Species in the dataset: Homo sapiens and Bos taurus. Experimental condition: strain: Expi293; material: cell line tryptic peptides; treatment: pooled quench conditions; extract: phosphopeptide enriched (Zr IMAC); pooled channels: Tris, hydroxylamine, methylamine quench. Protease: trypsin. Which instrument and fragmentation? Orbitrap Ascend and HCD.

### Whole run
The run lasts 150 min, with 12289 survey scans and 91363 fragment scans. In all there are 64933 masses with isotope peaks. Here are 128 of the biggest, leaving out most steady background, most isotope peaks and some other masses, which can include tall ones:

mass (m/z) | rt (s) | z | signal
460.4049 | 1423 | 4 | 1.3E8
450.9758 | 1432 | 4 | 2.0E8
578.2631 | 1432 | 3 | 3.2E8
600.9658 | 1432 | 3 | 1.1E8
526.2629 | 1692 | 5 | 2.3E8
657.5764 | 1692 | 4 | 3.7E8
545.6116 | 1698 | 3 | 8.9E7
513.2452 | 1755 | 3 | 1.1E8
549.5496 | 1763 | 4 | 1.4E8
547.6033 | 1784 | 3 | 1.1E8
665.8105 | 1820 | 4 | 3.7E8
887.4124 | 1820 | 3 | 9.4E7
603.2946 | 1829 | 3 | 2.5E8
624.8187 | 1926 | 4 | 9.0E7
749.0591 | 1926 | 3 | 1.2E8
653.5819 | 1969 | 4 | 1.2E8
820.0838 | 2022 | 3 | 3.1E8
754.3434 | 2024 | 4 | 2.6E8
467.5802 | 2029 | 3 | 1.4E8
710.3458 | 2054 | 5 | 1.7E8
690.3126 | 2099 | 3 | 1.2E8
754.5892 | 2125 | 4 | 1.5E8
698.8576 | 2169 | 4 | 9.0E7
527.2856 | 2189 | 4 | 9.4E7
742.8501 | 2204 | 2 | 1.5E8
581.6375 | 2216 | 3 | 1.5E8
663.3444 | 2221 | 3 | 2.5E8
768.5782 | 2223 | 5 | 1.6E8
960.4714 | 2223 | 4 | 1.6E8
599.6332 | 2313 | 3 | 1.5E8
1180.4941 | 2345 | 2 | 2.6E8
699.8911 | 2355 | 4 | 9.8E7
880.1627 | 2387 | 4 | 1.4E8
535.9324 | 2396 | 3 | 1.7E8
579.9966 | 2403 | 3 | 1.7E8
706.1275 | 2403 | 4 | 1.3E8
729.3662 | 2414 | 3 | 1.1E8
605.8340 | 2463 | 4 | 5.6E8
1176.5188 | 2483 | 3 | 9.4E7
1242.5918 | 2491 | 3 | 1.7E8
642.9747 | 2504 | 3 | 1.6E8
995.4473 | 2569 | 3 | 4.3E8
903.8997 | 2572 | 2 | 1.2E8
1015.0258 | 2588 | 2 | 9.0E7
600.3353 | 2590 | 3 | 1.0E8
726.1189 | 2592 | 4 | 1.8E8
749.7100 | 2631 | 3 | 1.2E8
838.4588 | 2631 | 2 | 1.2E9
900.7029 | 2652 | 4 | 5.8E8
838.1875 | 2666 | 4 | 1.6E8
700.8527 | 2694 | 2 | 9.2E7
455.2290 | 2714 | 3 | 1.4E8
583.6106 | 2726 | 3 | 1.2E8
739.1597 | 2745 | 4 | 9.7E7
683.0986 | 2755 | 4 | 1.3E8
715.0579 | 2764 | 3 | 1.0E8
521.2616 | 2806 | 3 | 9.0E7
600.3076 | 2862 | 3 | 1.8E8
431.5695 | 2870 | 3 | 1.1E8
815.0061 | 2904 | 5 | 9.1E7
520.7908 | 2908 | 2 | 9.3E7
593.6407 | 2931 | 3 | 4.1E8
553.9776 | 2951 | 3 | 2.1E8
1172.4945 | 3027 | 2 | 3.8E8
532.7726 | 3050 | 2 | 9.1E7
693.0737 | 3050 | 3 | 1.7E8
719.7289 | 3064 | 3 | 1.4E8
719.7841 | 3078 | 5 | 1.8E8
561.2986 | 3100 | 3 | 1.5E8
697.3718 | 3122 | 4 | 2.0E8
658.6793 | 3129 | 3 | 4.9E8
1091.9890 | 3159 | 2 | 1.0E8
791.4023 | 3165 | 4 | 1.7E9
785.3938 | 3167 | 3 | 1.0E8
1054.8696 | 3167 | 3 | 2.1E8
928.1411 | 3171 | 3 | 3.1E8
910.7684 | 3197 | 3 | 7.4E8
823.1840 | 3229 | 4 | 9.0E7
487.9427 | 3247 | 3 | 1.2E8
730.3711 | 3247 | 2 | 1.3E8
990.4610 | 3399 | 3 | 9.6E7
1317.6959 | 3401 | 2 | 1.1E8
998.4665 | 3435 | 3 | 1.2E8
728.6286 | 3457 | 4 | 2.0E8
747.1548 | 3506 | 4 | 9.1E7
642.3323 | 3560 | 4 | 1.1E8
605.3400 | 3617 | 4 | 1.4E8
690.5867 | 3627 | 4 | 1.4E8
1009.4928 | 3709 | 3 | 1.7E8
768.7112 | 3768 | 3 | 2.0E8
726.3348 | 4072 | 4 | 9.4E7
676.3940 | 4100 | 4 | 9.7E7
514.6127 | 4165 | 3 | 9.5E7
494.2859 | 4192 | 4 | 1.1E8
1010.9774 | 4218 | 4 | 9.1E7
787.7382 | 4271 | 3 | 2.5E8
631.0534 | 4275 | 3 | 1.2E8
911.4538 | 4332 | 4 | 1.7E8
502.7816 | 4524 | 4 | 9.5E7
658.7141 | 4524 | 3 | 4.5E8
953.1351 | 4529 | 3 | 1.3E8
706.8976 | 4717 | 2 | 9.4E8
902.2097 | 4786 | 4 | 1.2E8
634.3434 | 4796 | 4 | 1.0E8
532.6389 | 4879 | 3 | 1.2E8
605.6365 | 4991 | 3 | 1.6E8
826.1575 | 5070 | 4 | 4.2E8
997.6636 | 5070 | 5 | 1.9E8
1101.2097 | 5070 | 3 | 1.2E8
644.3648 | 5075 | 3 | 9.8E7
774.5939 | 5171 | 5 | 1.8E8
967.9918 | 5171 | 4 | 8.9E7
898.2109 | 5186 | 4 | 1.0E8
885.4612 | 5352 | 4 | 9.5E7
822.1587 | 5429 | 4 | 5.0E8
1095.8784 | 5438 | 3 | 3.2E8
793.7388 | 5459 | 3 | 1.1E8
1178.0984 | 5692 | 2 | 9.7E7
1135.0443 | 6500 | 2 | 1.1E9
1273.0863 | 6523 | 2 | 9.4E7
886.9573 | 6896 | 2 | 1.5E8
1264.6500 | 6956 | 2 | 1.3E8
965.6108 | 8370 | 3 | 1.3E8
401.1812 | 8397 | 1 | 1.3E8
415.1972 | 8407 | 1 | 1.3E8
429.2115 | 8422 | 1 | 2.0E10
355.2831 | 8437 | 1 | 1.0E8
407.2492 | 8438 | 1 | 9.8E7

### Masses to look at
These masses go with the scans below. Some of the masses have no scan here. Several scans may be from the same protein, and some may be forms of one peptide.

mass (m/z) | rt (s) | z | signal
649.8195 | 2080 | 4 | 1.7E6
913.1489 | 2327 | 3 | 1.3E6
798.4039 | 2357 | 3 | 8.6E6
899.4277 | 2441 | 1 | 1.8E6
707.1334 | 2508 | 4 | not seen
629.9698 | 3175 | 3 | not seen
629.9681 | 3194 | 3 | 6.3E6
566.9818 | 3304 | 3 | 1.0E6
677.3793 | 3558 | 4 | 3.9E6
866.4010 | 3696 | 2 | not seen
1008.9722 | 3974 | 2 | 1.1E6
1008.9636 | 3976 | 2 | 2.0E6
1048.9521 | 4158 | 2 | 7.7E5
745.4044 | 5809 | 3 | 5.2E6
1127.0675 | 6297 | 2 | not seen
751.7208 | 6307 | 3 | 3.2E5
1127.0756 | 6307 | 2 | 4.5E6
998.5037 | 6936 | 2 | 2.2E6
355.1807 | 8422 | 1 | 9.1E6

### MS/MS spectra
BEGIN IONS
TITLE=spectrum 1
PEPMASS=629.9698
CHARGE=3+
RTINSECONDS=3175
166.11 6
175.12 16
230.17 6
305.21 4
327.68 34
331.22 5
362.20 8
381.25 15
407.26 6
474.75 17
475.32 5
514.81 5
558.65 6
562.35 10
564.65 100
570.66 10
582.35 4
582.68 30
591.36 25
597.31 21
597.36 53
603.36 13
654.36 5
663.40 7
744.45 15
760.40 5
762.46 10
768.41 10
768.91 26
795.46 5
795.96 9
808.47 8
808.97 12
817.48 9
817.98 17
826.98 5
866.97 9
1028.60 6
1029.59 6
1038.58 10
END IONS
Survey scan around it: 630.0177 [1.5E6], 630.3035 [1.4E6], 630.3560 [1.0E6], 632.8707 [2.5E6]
Possible peptides: {"[TMTpro]-GLSLS[Phospho]PQS[Phospho]PPERR": "99%"}
Ion assignments: 175.12 y1 +R | 331.22 y2 +R | 166.11 y2^2 | 654.36 y5 +PPE | 327.68 y5^2 | 475.32 b2 +[TMTpro]-GL | 562.35 b3 +S | 362.20 y6-H3PO4^2 | 474.75 y8-H3PO4^2 | 744.45 b5-H3PO4 | 597.31 parent-H3PO4^3 | 305.21 whole tag

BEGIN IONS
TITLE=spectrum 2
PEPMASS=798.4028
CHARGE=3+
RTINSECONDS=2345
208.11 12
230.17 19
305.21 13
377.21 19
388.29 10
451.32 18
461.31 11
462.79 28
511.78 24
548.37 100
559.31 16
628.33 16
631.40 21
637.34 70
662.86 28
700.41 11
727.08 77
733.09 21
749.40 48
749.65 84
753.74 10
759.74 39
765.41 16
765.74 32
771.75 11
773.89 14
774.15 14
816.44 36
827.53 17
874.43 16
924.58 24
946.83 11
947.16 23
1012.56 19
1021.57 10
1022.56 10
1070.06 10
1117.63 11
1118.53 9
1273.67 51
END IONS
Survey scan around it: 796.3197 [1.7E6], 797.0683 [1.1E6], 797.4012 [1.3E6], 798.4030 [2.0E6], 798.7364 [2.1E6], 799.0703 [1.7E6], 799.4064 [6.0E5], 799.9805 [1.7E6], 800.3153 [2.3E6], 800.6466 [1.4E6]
Possible peptides: {"[TMTpro]-RPGNSTVTSS[Phospho]PPVT[Phospho]PK[TMTpro]": "85%"}
Ion assignments: 451.32 y1 +K[TMTpro] | 548.37 y2 +P | 1022.56 y6 | 511.78 y6^2 | 461.31 b1 +[TMTpro]-R | 1117.63 b8 | 559.31 b8^2 | 631.40 y3-H3PO4 | 827.53 y5-H3PO4 | 924.58 y6-H3PO4 | 462.79 y6-H3PO4^2 | 1273.67 b10-H3PO4 | 637.34 b10-H3PO4^2 | 874.43 b14-H3PO4^2 | 765.74 parent-H3PO4^3 | 305.21 whole tag

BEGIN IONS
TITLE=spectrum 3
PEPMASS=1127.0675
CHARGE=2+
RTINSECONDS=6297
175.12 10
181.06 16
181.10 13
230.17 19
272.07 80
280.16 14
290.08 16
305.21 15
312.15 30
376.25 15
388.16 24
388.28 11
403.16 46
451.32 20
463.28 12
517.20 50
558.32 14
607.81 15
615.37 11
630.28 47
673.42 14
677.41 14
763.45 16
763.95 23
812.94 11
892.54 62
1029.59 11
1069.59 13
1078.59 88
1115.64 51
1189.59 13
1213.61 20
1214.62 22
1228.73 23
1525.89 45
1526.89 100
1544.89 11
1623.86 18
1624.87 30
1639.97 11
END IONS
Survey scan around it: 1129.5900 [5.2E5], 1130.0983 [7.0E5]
Possible peptides: {"[Acetyl]-SC[Carbamidomethyl]INLPTVLPGS[Phospho]PSK[TMTpro]TR": "99%"}
Ion assignments: 175.12 y1 +R | 892.54 y5 | 1213.61 y8 +PGS[Phospho] | 1623.86 y12 | 290.08 b2 +[Acetyl]-SC[Carbamidomethyl] | 403.16 b3 +I | 517.20 b4 +N | 630.28 b5 +L | 1115.64 y8-H3PO4 | 558.32 y8-H3PO4^2 | 1228.73 y9-H3PO4 | 1525.89 y12-H3PO4 | 763.45 y12-H3PO4^2 | 272.07 b2-H2O | 388.16 internal C[Carbamidomethyl]IN | 305.21 whole tag | 763.95 y12-H3PO4^2 13C | 1214.62 y8 13C | 1624.87 y12 13C

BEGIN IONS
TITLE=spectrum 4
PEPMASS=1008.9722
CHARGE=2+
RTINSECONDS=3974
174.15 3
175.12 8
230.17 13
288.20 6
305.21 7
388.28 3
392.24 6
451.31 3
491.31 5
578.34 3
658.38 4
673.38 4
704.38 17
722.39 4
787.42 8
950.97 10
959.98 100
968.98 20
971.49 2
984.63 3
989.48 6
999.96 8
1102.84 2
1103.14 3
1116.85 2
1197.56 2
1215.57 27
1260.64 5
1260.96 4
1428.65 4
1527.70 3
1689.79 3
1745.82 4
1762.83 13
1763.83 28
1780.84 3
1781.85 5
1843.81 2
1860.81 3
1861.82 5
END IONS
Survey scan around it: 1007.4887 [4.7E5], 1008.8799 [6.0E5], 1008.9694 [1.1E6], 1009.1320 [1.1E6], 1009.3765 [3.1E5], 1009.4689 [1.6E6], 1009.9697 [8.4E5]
Possible peptides: {"[TMTpro]-SVSGS[Phospho]PESDELQELR": "99%"}
Ion assignments: 175.12 y1 +R | 288.20 y2 +L | 658.38 y5 +LQE | 787.42 y6 +E | 989.48 y8 +SD | 1215.57 y10 +PE | 392.24 b1 +[TMTpro]-S | 491.31 b2 +V | 578.34 b3 +S | 1197.56 y10-H2O | 1428.65 y13-H3PO4 | 1527.70 y14-H3PO4 | 704.38 b5-H3PO4 | 959.98 parent-H3PO4^2 | 999.96 parent-H2O^2 | 305.21 whole tag

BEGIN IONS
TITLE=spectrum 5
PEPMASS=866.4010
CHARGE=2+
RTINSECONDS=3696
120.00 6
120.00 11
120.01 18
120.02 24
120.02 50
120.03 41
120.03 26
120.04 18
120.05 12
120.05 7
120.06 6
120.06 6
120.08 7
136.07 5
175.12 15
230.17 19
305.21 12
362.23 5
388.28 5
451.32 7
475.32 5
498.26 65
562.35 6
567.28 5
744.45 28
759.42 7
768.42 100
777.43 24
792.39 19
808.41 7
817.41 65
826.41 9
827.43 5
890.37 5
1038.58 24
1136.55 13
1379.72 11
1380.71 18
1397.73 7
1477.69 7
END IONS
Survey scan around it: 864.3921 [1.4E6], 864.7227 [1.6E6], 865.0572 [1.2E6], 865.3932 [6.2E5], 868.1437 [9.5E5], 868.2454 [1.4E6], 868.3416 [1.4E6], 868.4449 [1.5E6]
Relative to scan 1, this peptide measures about 156.10 Da lighter. Recurring here: that scan's b2, b3 and y1. Moved by the same mass: scan 1's y5 to 498.26 (y4 here).
Possible peptides: {"[TMTpro]-GLSLS[Phospho]PQS[Phospho]PPER": "99%"}
Ion assignments: 175.12 y1 +R | 498.26 y4 +PPE | 890.37 y7 +PQS[Phospho] | 362.23 b1 +[TMTpro]-G | 475.32 b2 +L | 562.35 b3 +S | 567.28 y5-H3PO4 | 792.39 y7-H3PO4 | 744.45 b5-H3PO4 | 1136.55 b8-H3PO4 | 817.41 parent-H3PO4^2 | 305.21 whole tag

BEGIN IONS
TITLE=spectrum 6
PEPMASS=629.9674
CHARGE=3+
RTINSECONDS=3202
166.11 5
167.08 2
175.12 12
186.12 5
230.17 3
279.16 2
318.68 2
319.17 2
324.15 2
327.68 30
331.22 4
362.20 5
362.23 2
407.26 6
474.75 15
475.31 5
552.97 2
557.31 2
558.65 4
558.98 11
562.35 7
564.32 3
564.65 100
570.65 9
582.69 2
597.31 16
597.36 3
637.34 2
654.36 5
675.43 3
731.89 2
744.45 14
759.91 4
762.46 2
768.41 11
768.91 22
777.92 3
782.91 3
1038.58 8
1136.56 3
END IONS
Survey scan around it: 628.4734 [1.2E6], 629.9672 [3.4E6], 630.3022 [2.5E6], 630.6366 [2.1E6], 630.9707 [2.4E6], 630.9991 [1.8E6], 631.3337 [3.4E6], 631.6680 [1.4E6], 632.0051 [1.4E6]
The same precursor as scan 1 and at about the same time. Recurring here: that scan's b2, b3, y1, y2, y2^2, y5 and y5^2.
Possible peptides: {"[TMTpro]-GLSLS[Phospho]PQS[Phospho]PPERR": "99%"}
Ion assignments: 175.12 y1 +R | 331.22 y2 +R | 166.11 y2^2 | 557.31 y4 +PE | 279.16 y4^2 | 654.36 y5 +P | 327.68 y5^2 | 362.23 b1 +[TMTpro]-G | 475.31 b2 +L | 562.35 b3 +S | 675.43 b4 +L | 637.34 y5-NH3 | 318.68 y5-H2O^2 | 319.17 y5-NH3^2 | 362.20 y6-H3PO4^2 | 474.75 y8-H3PO4^2 | 744.45 b5-H3PO4 | 1136.56 b8-H3PO4 | 597.31 parent-H3PO4^3 | 324.15 internal PPE

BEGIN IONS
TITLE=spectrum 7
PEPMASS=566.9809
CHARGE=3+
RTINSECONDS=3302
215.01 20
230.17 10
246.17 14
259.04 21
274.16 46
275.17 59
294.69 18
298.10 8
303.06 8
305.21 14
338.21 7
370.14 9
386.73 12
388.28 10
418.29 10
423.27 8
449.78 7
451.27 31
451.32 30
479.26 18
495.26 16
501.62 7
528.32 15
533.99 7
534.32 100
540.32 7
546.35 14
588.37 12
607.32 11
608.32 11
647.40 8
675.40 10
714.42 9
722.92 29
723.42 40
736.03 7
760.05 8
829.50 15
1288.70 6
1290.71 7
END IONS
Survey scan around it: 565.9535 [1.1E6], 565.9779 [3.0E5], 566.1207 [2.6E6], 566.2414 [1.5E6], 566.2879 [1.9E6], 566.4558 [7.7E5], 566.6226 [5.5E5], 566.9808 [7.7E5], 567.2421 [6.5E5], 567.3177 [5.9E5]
Possible peptides: {"[TMTpro]-LQTLS[Phospho]PSHK[TMTpro]": "98%"}
Ion assignments: 451.32 y1 +K[TMTpro] | 588.37 y2 +H | 294.69 y2^2 | 675.40 y3 +S | 338.21 y3^2 | 386.73 y4^2 +P | 418.29 b1 +[TMTpro]-L | 546.35 b2 +Q | 647.40 b3 +T | 829.50 b5-H3PO4 | 534.32 parent-H3PO4^3 | 305.21 whole tag

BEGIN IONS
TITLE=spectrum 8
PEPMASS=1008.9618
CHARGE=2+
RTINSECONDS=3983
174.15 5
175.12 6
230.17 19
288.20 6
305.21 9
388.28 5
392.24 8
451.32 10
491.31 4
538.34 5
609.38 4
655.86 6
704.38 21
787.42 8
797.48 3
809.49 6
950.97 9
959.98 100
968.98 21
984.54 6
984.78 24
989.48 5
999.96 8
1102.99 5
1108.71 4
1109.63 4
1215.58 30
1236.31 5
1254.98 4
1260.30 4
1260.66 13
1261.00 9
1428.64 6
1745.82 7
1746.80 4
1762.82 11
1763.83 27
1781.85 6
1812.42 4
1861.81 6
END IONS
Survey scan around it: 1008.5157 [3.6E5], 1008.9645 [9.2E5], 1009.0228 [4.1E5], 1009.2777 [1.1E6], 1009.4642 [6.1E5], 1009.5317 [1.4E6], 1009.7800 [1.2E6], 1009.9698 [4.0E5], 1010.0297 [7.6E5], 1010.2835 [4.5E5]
The same precursor as scan 4 and at about the same time. Shared peaks include that scan's b1, b2, y1, y2, y6, y8 and y10.
Possible peptides: {"[TMTpro]-SVSGS[Phospho]PESDELQELR": "95%", "[TMTpro]-SVS[Phospho]GSPESDELQELR": "5%"}
The fragments leave the site open.
Ion assignments under the best match: 175.12 y1 +R | 288.20 y2 +L | 787.42 y6 | 989.48 y8 +SD | 1215.58 y10 +PE | 392.24 b1 +[TMTpro]-S | 491.31 b2 +V | 1428.64 y13-H3PO4 | 704.38 b5-H3PO4 | 959.98 parent-H3PO4^2 | 999.96 parent-H2O^2 | 305.21 whole tag

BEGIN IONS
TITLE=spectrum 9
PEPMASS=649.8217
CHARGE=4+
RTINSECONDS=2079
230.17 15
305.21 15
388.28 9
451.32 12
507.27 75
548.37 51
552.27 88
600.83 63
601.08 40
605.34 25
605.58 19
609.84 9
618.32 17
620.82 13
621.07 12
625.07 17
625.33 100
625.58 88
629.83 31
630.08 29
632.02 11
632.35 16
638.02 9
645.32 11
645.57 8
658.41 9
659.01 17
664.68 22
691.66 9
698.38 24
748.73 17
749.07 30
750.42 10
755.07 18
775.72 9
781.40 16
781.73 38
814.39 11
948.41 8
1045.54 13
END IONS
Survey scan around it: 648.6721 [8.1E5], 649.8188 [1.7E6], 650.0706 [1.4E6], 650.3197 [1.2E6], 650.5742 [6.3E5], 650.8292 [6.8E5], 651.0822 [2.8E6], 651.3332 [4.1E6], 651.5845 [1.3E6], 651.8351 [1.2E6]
Possible peptides: {"[TMTpro]-SDQRENS[Phospho]PVQSIRS[Phospho]PK[TMTpro]": "70%", "[TMTpro]-SDQRENS[Phospho]PVQS[Phospho]IRSPK[TMTpro]": "15%"}
The fragments leave the site open.
Ion assignments under the best match: 451.32 y1 +K[TMTpro] | 548.37 y2 +P | 698.38 y9^2 | 507.27 b2 +[TMTpro]-SD | 552.27 b7-H3PO4^2 | 625.33 parent-H3PO4^4 | 645.32 parent-H2O^4 | 645.57 parent-NH3^4 | 305.21 whole tag | 625.58 parent-H3PO4^4 13C

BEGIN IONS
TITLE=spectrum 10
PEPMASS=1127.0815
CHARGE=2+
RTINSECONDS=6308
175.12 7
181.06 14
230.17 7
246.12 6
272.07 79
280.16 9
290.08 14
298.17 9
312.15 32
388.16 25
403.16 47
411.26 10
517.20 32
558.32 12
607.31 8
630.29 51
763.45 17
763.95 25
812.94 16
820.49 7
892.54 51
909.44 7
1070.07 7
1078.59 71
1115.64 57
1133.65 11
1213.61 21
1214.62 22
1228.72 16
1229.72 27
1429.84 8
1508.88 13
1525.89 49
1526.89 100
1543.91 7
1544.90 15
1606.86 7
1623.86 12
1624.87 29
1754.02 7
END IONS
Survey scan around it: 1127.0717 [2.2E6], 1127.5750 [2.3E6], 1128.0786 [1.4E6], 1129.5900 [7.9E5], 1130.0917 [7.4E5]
Same precursor as scan 3 and at about the same time. Recurring here: that scan's b2, b3, b4, b5, y1, y5, y8 and y12.
Possible peptides: {"[Acetyl]-SC[Carbamidomethyl]INLPTVLPGS[Phospho]PSK[TMTpro]TR": "99%"}
Ion assignments: 175.12 y1 +R | 892.54 y5 | 1213.61 y8 +PGS[Phospho] | 607.31 y8^2 | 1623.86 y12 | 290.08 b2 +[Acetyl]-SC[Carbamidomethyl] | 403.16 b3 +I | 517.20 b4 +N | 630.29 b5 +L | 1115.64 y8-H3PO4 | 558.32 y8-H3PO4^2 | 1228.72 y9-H3PO4 | 1525.89 y12-H3PO4 | 763.45 y12-H3PO4^2 | 272.07 b2-H2O | 909.44 b8-H2O | 280.16 internal PTV-H2O | 298.17 internal PTV | 388.16 internal C[Carbamidomethyl]IN | 411.26 internal LPTV | 763.95 y12-H3PO4^2 13C | 1214.62 y8 13C

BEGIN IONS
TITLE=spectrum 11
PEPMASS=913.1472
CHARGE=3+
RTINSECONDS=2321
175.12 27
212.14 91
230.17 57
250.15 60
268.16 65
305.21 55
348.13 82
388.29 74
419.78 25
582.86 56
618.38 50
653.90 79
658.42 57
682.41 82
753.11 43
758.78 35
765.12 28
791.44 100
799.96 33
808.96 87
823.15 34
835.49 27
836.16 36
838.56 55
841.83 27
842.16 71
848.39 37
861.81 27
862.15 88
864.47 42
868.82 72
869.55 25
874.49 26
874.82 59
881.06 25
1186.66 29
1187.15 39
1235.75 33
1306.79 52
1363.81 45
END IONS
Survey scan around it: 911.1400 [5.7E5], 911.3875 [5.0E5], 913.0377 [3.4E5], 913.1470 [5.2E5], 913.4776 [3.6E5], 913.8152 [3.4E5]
Possible peptides: no peptide assigned

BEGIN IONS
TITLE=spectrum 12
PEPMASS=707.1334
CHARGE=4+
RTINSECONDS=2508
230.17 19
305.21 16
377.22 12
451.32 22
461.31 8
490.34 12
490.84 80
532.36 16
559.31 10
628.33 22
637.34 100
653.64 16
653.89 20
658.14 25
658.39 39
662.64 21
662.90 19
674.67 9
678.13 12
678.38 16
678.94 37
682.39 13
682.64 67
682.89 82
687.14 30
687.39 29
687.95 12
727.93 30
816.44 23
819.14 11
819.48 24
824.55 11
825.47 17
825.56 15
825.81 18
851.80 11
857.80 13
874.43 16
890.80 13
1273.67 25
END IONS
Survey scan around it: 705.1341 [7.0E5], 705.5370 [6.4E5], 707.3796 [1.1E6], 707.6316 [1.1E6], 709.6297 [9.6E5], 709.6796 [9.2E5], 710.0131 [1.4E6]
Against scan 2, the neutral mass is about 432.32 Da heavier. Recurring here: scan 2's b1, b8^2 and y1. Shifted by that mass, divided by the ion's charge: scan 2's y6^2 to 727.93 (y7^2 here).
Possible peptides: {"[TMTpro]-RPGNSTVTSS[Phospho]PPVT[Phospho]PK[TMTpro]K[TMTpro]": "85%"}
Ion assignments: 451.32 y1 +K[TMTpro] | 490.84 y3^2 +PK[TMTpro] | 727.93 y7^2 | 461.31 b1 +[TMTpro]-R | 559.31 b8^2 | 532.36 y4-H3PO4^2 | 678.94 y7-H3PO4^2 | 1273.67 b10-H3PO4 | 637.34 b10-H3PO4^2 | 874.43 b14-H3PO4^2 | 682.64 parent-H3PO4^4 | 305.21 whole tag | 682.89 parent-H3PO4^4 13C

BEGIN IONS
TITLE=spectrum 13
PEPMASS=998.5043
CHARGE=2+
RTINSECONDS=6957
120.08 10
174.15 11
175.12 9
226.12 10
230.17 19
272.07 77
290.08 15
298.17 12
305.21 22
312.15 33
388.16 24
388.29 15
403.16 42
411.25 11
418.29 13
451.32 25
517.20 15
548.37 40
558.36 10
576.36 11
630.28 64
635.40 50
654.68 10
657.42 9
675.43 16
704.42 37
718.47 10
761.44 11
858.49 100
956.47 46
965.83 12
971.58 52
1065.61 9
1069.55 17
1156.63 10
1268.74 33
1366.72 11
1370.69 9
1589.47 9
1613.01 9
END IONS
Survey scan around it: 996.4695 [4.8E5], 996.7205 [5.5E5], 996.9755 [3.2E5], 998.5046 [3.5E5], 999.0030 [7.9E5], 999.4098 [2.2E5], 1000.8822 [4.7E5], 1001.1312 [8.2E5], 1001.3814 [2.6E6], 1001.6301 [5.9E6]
Compared with scan 3, this peptide measures about 257.13 Da lighter. Recurring here: scan 3's b2, b3, b4 and b5. Moved by the same mass: scan 3's y8 to 956.47 (y6 here), y12 to 1366.72 (y10 here).
Possible peptides: {"[Acetyl]-SC[Carbamidomethyl]INLPTVLPGS[Phospho]PSK[TMTpro]": "98%"}
Ion assignments: 451.32 y1 +K[TMTpro] | 635.40 y3 +PS | 956.47 y6 +PGS[Phospho] | 1069.55 y7 +L | 1366.72 y10 +PTV | 290.08 b2 +[Acetyl]-SC[Carbamidomethyl] | 403.16 b3 +I | 517.20 b4 +N | 630.28 b5 +L | 704.42 y4-H3PO4 | 761.44 y5-H3PO4 | 858.49 y6-H3PO4 | 971.58 y7-H3PO4 | 1268.74 y10-H3PO4 | 272.07 b2-H2O | 298.17 internal PTV | 388.16 internal C[Carbamidomethyl]IN | 411.25 internal LPTV | 305.21 whole tag

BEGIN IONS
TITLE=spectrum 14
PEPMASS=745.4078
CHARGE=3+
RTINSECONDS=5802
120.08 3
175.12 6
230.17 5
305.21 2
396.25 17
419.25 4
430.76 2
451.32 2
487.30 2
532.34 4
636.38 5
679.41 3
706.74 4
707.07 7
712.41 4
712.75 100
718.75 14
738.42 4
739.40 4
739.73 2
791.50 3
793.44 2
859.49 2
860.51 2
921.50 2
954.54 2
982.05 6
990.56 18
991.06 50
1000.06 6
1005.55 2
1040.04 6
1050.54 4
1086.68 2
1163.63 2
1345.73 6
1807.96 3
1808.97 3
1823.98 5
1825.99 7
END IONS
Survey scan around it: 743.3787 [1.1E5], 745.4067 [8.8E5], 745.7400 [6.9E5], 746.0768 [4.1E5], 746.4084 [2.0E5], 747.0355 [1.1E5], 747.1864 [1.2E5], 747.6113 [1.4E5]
Possible peptides: {"[TMTpro]-NLFNQELLS[Phospho]PSK[TMTpro]R": "99%"}
Ion assignments: 175.12 y1 +R | 791.50 y4 +PSK[TMTpro] | 396.25 y4^2 | 419.25 b1 +[TMTpro]-N | 532.34 b2 +L | 679.41 b3 +F | 793.44 b4 +N | 921.50 b5 +Q | 1050.54 b6 +E | 1163.63 b7 +L | 860.51 y5-H3PO4 | 430.76 y5-H3PO4^2 | 487.30 y6-H3PO4^2 | 1086.68 y7-H3PO4 | 859.49 y12-H3PO4^2 | 1345.73 b9-H3PO4 | 712.75 parent-H3PO4^3 | 739.40 parent-H2O^3 | 739.73 parent-NH3^3 | 120.08 immonium F | 305.21 whole tag

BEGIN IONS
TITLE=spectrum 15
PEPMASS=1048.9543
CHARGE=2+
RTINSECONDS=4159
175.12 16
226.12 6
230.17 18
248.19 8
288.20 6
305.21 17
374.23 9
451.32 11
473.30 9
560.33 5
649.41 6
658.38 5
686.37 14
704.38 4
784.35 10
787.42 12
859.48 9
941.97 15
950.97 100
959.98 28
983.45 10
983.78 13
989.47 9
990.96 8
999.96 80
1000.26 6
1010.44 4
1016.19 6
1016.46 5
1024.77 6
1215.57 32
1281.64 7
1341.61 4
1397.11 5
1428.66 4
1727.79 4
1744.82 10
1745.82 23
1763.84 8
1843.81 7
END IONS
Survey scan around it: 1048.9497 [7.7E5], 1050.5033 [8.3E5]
Against scan 4, the neutral mass is about 79.96 Da heavier. Shared peaks include that scan's y1, y2, y5, y6, y8 and y10.
Possible peptides: {"[TMTpro]-S[Phospho]VSGS[Phospho]PESDELQELR": "98%"}
Ion assignments: 175.12 y1 +R | 288.20 y2 +L | 658.38 y5 +LQE | 787.42 y6 +E | 989.47 y8 +SD | 1215.57 y10 +PE | 1341.61 y12-H3PO4 | 1428.66 y13-H3PO4 | 473.30 b2-H3PO4 | 560.33 b3-H3PO4 | 784.35 b5-H3PO4 | 1010.44 b7-H3PO4 | 999.96 parent-H3PO4^2 | 305.21 whole tag

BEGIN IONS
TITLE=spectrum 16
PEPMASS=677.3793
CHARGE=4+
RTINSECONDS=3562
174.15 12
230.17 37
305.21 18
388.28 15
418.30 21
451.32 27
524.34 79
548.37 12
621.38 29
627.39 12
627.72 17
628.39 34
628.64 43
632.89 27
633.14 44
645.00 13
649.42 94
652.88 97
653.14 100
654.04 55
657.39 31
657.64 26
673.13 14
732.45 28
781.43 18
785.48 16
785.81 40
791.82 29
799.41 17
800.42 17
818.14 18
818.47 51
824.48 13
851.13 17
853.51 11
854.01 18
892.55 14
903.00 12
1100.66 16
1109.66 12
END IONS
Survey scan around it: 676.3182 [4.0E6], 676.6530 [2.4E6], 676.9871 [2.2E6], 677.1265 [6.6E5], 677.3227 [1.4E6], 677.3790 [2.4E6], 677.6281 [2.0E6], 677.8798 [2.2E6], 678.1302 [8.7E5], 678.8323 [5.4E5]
Possible peptides: {"[TMTpro]-LQK[TMTpro]S[Phospho]PAK[TMTpro]MT[Phospho]PTK[TMTpro]": "99%"}
Ion assignments: 451.32 y1 +K[TMTpro] | 649.42 y3 +PT | 781.43 y8^2 | 418.30 b1 +[TMTpro]-L | 732.45 y4-H3PO4 | 524.34 b4-H3PO4^2 | 652.88 parent-H3PO4^4 | 673.13 parent-NH3^4 | 305.21 whole tag | 653.14 parent-H3PO4^4 13C

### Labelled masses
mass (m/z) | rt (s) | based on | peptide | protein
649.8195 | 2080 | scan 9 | [TMTpro]-SDQRENS[Phospho]PVQSIRS[Phospho]PK[TMTpro] (site uncertain) | TICRR
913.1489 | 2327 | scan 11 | unlabelled | -
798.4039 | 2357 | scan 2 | [TMTpro]-RPGNSTVTSS[Phospho]PPVT[Phospho]PK[TMTpro] | TICRR
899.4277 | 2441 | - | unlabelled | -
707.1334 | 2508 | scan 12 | [TMTpro]-RPGNSTVTSS[Phospho]PPVT[Phospho]PK[TMTpro]K[TMTpro] | TICRR
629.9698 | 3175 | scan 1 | [TMTpro]-GLSLS[Phospho]PQS[Phospho]PPERR | TICRR
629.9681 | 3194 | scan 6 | [TMTpro]-GLSLS[Phospho]PQS[Phospho]PPERR | TICRR
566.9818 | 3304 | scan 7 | [TMTpro]-LQTLS[Phospho]PSHK[TMTpro] | ZC2HC1A
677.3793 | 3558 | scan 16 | [TMTpro]-LQK[TMTpro]S[Phospho]PAK[TMTpro]MT[Phospho]PTK[TMTpro] | TICRR
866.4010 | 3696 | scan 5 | [TMTpro]-GLSLS[Phospho]PQS[Phospho]PPER | TICRR
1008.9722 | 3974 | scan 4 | [TMTpro]-SVSGS[Phospho]PESDELQELR | TICRR
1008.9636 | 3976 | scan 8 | [TMTpro]-SVSGS[Phospho]PESDELQELR (site uncertain) | TICRR
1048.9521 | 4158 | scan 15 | [TMTpro]-S[Phospho]VSGS[Phospho]PESDELQELR | TICRR
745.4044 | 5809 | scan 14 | [TMTpro]-NLFNQELLS[Phospho]PSK[TMTpro]R | TICRR
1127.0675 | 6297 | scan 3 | [Acetyl]-SC[Carbamidomethyl]INLPTVLPGS[Phospho]PSK[TMTpro]TR | TK1
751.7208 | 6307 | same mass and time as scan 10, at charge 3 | [Acetyl]-SC[Carbamidomethyl]INLPTVLPGS[Phospho]PSK[TMTpro]TR | TK1
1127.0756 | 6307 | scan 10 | [Acetyl]-SC[Carbamidomethyl]INLPTVLPGS[Phospho]PSK[TMTpro]TR | TK1
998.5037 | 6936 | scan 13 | [Acetyl]-SC[Carbamidomethyl]INLPTVLPGS[Phospho]PSK[TMTpro] | TK1
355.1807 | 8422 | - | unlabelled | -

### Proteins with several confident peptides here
- Scans 1, 2, 4, 5, 6, 8, 9, 12, 14, 15 and 16: 8 peptides of Treslin (TICRR, Q7Z2Z1). These scans cover residues 834-848, 915-927, 1051-1066, 1138-1149, 1294-1310 and 1426-1438 of its 1910 residues.
- Scans 3, 10 and 13: 2 peptides of Thymidine kinase, cytosolic (TK1, P04183). These scans cover residues 2-18 of its 234 residues.